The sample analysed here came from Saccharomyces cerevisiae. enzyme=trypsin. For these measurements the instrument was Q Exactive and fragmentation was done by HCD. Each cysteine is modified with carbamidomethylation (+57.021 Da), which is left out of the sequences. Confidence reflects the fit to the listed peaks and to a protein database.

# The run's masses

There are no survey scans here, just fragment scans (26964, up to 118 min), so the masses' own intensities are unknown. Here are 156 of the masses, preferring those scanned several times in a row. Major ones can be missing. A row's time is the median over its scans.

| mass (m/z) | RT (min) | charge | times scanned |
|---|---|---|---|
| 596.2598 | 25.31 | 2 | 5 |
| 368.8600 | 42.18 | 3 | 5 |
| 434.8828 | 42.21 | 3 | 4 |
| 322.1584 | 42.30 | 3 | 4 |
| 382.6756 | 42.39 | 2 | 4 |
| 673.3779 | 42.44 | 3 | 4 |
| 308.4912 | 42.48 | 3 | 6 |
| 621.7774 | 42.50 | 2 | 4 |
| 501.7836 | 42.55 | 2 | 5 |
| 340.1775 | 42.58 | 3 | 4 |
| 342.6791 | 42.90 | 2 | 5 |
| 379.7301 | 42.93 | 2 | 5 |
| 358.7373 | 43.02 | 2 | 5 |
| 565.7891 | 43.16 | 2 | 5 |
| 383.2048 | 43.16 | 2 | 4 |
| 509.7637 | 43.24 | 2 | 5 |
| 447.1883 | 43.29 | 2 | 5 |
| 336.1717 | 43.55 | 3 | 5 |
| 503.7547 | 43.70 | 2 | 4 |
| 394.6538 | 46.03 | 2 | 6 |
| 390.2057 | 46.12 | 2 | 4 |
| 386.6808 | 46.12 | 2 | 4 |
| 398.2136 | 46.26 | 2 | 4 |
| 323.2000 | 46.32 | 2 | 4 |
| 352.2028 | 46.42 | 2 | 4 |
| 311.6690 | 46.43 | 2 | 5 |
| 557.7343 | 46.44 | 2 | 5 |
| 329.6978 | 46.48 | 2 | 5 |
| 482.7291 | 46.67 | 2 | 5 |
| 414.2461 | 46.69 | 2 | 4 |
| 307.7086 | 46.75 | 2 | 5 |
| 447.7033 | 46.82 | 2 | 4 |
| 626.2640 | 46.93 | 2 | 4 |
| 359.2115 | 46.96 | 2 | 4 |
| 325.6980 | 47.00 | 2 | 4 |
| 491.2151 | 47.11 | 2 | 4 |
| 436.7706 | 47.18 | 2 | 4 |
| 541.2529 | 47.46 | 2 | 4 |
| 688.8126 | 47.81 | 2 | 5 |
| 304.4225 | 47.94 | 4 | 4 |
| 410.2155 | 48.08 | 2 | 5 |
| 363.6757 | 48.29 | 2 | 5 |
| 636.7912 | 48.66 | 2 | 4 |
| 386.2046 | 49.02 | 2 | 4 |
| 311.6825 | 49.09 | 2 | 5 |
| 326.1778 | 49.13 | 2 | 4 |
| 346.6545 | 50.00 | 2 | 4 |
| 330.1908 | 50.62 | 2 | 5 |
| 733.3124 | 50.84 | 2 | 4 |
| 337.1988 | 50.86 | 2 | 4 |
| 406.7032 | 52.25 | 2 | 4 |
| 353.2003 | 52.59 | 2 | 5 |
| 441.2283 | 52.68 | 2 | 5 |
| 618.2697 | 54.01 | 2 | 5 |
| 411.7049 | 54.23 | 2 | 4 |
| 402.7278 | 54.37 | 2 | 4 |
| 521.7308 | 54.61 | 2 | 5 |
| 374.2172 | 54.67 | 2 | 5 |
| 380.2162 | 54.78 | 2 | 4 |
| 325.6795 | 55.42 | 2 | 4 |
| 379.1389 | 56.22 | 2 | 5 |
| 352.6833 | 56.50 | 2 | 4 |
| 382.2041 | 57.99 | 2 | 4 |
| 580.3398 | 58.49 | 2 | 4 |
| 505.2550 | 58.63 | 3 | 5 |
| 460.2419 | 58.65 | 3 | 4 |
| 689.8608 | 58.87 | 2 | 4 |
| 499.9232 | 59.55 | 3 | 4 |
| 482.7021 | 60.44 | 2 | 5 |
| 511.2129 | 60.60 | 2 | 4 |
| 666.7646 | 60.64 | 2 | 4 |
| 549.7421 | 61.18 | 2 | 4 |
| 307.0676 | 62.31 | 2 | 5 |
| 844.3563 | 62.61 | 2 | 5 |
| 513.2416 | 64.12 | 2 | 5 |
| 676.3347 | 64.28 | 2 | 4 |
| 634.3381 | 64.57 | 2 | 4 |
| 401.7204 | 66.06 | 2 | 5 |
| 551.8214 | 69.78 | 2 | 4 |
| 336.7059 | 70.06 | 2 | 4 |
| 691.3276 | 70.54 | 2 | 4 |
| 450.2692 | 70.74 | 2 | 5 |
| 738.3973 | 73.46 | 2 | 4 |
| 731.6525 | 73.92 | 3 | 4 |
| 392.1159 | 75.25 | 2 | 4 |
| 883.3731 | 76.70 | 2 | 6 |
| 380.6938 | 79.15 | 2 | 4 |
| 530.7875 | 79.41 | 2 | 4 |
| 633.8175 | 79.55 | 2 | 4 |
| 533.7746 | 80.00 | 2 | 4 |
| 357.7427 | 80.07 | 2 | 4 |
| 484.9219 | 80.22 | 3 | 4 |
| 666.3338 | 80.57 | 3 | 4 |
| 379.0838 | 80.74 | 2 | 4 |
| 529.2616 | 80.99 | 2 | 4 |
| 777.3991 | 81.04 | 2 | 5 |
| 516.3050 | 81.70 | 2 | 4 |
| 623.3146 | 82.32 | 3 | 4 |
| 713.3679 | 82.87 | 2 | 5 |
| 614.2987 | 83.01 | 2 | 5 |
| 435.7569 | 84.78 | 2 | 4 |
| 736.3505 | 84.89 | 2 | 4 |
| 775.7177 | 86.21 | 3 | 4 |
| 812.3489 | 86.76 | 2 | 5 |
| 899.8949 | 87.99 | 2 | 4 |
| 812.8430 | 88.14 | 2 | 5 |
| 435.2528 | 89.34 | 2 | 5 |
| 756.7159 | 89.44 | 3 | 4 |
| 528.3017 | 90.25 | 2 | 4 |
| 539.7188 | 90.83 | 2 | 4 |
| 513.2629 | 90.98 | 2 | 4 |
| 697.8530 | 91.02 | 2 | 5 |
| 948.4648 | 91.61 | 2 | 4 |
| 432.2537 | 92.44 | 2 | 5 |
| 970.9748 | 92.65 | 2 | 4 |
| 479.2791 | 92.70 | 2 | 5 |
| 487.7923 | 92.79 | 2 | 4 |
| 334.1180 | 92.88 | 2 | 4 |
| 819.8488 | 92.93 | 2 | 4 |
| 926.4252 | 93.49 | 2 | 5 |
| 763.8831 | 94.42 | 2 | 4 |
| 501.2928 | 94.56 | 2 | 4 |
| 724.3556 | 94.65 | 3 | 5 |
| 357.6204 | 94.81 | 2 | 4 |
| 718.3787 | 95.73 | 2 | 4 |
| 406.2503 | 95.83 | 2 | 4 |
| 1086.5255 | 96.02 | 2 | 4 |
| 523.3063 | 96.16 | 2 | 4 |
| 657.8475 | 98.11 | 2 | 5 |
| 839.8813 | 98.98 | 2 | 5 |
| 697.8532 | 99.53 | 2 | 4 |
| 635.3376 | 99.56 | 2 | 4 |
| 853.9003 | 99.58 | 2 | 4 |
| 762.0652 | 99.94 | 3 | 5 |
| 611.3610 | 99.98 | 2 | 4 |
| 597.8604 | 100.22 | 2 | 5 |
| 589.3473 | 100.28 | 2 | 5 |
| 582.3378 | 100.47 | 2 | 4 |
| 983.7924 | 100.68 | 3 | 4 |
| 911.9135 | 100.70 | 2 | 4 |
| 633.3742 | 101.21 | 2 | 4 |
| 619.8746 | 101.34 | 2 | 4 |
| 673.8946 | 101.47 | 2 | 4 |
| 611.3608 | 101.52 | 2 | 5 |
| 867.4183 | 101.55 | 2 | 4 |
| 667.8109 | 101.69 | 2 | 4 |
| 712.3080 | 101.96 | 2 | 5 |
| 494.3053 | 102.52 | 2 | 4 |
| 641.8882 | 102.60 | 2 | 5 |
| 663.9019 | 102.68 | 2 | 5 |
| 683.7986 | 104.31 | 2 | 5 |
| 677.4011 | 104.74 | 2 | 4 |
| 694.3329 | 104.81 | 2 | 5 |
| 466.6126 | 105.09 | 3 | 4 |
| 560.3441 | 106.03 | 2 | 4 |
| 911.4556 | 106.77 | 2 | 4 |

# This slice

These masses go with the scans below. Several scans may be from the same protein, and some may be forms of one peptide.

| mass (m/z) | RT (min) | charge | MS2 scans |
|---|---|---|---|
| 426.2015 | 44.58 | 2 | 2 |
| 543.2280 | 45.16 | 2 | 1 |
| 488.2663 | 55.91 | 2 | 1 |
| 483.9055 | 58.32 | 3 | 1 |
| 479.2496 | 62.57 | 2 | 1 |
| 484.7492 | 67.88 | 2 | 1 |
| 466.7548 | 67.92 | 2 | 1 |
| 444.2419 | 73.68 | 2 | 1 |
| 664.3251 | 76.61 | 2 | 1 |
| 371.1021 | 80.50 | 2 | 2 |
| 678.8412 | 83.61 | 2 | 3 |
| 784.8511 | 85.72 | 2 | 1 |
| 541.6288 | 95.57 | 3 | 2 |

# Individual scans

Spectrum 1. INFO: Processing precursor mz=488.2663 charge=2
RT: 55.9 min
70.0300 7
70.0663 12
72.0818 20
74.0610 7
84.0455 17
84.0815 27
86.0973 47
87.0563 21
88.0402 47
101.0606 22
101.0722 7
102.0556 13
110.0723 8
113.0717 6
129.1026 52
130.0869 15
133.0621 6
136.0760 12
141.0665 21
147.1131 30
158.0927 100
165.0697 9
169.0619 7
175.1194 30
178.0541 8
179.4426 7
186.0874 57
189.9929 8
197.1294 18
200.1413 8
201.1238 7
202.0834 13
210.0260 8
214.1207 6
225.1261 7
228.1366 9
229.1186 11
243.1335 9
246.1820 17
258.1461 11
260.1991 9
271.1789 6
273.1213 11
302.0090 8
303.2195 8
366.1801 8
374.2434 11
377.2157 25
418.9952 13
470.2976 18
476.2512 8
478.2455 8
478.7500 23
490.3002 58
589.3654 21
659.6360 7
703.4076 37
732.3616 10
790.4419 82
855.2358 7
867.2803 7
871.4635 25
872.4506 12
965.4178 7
Suggested sequence: NASNVITTR
Confidence in the match: 99%
Next best: -
Peak assignments:
158.0927 a2
790.4419 y7
490.3002 y4
186.0874 b2
86.0973 immonium L/I
703.4076 y6
175.1194 y1
377.2157 y3
589.3654 y5
87.0563 a1
72.0818 immonium V
202.0834 int. SN
273.1213 b3
169.0619 b2-NH3
74.0610 immonium T
214.1207 int. NV

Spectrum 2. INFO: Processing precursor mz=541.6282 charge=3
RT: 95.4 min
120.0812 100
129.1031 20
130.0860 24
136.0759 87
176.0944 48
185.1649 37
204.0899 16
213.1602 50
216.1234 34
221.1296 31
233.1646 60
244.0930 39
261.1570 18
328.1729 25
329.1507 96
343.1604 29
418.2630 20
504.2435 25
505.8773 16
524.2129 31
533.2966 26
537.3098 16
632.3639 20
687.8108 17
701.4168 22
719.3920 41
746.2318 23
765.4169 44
Suggested sequence: FINEVLSTSVDTLGK
Confidence in the match: 90%
Next best: -
Peak assignments:
120.0812 immonium F
233.1646 a2
719.3920 y7
343.1604 int. NEV
533.2966 y5
504.2435 b4
130.0860 y1-NH3
632.3639 y6
418.2630 y4
129.1031 y1-H2O
261.1570 b2

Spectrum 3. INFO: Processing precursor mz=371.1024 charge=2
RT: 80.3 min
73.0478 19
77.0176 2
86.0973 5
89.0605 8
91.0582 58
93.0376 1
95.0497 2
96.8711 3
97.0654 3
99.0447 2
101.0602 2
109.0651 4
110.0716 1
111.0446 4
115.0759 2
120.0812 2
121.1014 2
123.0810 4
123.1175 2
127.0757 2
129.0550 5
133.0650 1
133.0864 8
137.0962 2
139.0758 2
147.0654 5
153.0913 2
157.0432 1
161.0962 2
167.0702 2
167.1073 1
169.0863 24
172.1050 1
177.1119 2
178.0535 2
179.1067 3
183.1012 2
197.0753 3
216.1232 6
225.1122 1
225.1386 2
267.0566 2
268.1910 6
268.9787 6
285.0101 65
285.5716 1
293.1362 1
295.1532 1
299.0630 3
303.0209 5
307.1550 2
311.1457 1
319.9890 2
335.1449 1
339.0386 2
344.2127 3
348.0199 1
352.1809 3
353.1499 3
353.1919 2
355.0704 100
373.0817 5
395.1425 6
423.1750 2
Suggested sequence: unassigned

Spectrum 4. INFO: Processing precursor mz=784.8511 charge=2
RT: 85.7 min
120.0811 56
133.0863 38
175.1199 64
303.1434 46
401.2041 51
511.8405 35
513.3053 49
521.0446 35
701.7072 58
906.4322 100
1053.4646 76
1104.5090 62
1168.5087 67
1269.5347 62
Suggested sequence: ADITDM[+15.9949]TDDWTIR
Confidence in the match: 90%
Next best: -
Peak assignments:
906.4322 y7
1053.4646 y8
1168.5087 y9
175.1199 y1
1269.5347 y10
401.2041 b4

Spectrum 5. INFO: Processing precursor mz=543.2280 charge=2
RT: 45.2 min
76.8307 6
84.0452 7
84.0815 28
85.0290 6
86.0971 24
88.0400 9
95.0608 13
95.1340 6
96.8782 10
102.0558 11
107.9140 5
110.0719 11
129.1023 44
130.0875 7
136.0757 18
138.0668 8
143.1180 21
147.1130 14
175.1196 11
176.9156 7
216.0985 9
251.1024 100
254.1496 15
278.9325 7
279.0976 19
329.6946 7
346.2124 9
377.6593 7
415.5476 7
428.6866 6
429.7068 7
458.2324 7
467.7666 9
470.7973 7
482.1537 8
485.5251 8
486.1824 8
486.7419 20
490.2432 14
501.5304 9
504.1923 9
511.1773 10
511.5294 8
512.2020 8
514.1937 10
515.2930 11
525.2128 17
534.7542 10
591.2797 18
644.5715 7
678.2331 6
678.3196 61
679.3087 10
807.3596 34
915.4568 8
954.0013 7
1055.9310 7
Suggested sequence: DYESTNSNR
Confidence in the match: 99%
Next best: -
Peak assignments:
251.1024 a2
678.3196 y6
807.3596 y7
279.0976 b2
136.0757 immonium Y
591.2797 y5
490.2432 y4
175.1196 y1
102.0558 immonium E
88.0400 a1
84.0452 immonium E-H2O

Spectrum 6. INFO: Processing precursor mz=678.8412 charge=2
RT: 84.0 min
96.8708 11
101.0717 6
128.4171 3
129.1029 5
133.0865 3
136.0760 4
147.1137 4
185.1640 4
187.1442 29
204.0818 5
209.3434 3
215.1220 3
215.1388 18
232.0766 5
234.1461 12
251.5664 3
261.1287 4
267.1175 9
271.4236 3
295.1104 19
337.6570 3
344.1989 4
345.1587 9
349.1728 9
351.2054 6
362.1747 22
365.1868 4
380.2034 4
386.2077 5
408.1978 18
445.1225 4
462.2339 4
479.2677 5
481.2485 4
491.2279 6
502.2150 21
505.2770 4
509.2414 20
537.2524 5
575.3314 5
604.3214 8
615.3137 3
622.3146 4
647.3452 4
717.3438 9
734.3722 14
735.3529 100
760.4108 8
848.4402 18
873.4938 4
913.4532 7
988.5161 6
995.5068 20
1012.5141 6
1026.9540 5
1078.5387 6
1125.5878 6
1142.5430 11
Suggested sequence: CALVNTIQM[+15.9949]YK
Confidence in the match: 90%
Next best: -
Peak assignments:
345.1587 b3
913.4532 y7
1125.5878 y9
1012.5141 y8
101.0717 immonium Q
129.1029 y1-H2O
204.0818 a2
232.0766 b2
136.0760 immonium Y
147.1137 y1

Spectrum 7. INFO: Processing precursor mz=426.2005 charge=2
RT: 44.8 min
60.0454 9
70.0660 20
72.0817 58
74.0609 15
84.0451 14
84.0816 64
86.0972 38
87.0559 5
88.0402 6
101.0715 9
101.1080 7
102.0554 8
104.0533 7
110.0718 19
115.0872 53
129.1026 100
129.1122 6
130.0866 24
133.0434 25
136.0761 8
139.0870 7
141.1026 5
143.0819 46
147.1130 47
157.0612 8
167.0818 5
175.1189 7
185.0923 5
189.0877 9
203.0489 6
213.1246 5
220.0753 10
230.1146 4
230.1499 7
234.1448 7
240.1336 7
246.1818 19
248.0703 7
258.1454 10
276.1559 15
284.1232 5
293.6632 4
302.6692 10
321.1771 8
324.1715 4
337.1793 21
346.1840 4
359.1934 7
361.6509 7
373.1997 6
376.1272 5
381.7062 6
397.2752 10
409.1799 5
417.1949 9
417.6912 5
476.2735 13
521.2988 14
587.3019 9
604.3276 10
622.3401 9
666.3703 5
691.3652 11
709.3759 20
Suggested sequence: CSQSIEK
Confidence in the match: 99%
Next best: -
Peak assignments:
129.1026 y1-H2O
84.0816 immonium K-NH3
147.1130 y1
86.0972 immonium L/I
133.0434 a1
130.0866 y1-NH3
337.1793 y6-H2O^2
276.1559 y2
84.0451 immonium E-H2O
476.2735 y4
691.3652 y6
258.1454 y2-H2O
604.3276 y5
220.0753 a2
302.6692 y5^2
417.1949 prec-H2O^2
587.3019 y5-NH3
101.0715 immonium Q
60.0454 immonium S
102.0554 immonium E
101.1080 immonium K
248.0703 b2
417.6912 prec-NH3^2
376.1272 b3
346.1840 y6^2
293.6632 y5-H2O^2
Apparently also in the isolation window: AASTSLSSK, charge 2, m/z 426.23; its peaks: b2 143.0819, b3 230.1146, y2 234.1448, y3 321.1771, y6 622.3401, y7 709.3759

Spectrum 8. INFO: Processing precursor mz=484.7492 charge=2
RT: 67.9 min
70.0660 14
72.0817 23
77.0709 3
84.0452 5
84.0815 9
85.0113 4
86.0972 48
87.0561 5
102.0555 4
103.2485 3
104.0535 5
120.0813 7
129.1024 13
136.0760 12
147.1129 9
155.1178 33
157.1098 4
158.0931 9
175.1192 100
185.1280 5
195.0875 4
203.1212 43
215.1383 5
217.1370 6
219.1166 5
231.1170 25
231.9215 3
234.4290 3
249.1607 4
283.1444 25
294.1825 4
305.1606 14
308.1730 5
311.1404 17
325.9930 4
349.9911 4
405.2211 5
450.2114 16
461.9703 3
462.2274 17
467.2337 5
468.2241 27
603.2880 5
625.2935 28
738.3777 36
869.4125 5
Suggested sequence: VMIYSAER
Confidence in the match: 99%
Next best: -
Peak assignments:
175.1192 y1
86.0972 immonium L/I
203.1212 a2
738.3777 y6
625.2935 y5
231.1170 b2
72.0817 immonium V
462.2274 y4
136.0760 immonium Y
158.0931 y1-NH3
869.4125 y7
84.0452 immonium E-H2O
104.0535 immonium M
157.1098 y1-H2O
102.0555 immonium E

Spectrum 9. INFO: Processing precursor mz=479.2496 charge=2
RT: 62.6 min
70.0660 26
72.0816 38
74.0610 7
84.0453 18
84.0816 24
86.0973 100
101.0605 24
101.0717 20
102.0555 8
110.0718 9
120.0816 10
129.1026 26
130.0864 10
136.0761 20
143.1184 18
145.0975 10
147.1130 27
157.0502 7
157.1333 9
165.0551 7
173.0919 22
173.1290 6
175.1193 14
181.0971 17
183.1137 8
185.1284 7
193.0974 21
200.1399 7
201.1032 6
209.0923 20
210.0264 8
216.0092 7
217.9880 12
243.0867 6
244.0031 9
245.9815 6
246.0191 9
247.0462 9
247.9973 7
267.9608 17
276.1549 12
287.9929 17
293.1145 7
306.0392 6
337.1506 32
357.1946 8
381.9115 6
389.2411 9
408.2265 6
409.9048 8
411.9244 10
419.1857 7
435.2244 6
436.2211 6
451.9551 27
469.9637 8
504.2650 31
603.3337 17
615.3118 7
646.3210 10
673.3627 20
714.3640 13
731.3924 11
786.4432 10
Suggested sequence: EPQVDLEK
Confidence in the match: 99%
Next best: -
Peak assignments:
86.0973 immonium L/I
72.0816 immonium V
337.1506 b3-H2O
504.2650 y4
147.1130 y1
129.1026 y1-H2O
70.0660 immonium P
84.0816 immonium K-NH3
209.0923 b2-H2O
101.0717 immonium Q
84.0453 immonium E-H2O
603.3337 y5
714.3640 y6-NH3
276.1549 y2
731.3924 y6
130.0864 y1-NH3
389.2411 y3
102.0555 a1
357.1946 y6-H2O^2
436.2211 b4-H2O

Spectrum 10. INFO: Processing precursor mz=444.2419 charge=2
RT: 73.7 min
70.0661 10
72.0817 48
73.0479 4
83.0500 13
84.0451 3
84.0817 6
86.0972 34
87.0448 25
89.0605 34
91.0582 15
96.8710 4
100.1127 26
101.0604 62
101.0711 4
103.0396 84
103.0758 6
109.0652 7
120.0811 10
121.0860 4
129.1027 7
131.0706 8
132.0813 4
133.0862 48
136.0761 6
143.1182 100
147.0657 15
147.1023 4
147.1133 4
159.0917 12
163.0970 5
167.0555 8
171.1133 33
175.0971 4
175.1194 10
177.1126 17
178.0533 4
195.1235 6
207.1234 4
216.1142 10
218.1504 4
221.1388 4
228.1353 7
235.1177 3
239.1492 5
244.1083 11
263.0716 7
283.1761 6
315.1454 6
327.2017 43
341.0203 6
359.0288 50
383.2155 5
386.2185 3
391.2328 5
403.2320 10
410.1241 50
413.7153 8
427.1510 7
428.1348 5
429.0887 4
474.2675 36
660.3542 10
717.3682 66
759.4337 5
Suggested sequence: AVGWAVER
Confidence in the match: 98%
Next best: -
Peak assignments:
143.1182 a2
717.3682 y6
72.0817 immonium V
474.2675 y4
171.1133 b2
159.0917 immonium W
175.1194 y1
403.2320 y3
660.3542 y5
228.1353 b3
315.1454 int. GWA
84.0451 immonium E-H2O

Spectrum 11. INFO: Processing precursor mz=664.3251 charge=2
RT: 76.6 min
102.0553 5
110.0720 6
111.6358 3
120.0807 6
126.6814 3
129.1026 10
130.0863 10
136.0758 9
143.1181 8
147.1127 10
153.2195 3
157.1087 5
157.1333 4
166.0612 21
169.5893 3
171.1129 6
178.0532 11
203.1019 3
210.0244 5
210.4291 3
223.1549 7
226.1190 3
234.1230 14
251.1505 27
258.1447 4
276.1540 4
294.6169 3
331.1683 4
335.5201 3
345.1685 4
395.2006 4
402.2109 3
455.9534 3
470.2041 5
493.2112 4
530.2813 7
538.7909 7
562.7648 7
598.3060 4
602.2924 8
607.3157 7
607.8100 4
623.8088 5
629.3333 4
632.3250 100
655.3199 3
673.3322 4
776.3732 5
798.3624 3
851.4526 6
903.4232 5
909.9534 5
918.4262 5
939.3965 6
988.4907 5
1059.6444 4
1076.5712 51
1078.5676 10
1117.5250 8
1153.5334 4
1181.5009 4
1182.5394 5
Suggested sequence: no peptide assigned

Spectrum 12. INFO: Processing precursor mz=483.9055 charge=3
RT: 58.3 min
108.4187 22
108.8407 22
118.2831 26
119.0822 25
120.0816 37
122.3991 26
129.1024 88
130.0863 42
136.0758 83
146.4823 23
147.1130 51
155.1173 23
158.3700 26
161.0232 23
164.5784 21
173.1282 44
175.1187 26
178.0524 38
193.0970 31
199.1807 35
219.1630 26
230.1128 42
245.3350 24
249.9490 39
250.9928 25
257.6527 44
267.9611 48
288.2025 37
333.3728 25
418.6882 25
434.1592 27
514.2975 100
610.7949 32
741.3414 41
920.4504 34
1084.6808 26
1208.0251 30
Suggested sequence: TQGKDYNEPEIR
Confidence in the match: 90%
Next best: -
Peak assignments:
514.2975 y4
136.0758 immonium Y
257.6527 y4^2
230.1128 b2
288.2025 y2
920.4504 y7
610.7949 y10^2
175.1187 y1

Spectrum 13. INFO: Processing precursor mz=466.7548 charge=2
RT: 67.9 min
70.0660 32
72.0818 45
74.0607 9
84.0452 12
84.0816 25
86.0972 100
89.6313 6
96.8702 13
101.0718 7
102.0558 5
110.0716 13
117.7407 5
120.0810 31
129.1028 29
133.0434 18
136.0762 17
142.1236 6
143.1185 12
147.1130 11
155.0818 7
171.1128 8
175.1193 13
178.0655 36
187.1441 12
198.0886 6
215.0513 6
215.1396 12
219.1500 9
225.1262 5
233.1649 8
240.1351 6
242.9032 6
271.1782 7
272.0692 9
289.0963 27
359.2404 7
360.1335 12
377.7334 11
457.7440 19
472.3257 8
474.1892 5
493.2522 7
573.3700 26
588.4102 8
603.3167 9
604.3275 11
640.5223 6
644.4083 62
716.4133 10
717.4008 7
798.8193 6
Suggested sequence: CQATLALR
Confidence in the match: 99%
Next best: -
Peak assignments:
86.0972 immonium L/I
644.4083 y6
289.0963 b2
573.3700 y5
457.7440 prec-H2O^2
133.0434 a1
175.1193 y1
360.1335 b3
187.1441 int. TL-CO
215.1396 int. TL
84.0452 immonium Q-NH3
377.7334 y7-H2O^2
272.0692 b2-NH3
74.0607 immonium T
472.3257 y4
101.0718 immonium Q
359.2404 y3
271.1782 y2-NH3

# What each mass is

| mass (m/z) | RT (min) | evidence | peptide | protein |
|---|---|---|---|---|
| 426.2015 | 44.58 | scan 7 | CSQSIEK | ILV3 |
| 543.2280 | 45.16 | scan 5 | DYESTNSNR | TCB2 |
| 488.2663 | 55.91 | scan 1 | NASNVITTR | URB1 |
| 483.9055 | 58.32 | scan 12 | TQGKDYNEPEIR | SEC15 |
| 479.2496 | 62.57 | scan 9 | EPQVDLEK | SPF1 |
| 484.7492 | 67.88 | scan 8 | VMIYSAER | SPF1 |
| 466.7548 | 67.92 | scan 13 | CQATLALR | VAC8 |
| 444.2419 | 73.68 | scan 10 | AVGWAVER | SPF1 |
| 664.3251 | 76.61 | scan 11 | unknown | - |
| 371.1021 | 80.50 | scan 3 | unknown | - |
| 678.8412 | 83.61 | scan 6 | CALVNTIQM[+15.9949]YK | SPF1 |
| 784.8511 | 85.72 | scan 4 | ADITDM[+15.9949]TDDWTIR | OLE1 |
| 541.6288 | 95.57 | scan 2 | FINEVLSTSVDTLGK | TCP1 |

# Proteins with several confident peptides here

- Scans 6, 8, 9 and 10: 4 peptides of Endoplasmic reticulum transmembrane helix translocase (SPF1, P39986). These scans cover residues 384-391, 555-562, 983-993 and 1087-1094 of its 1215 residues.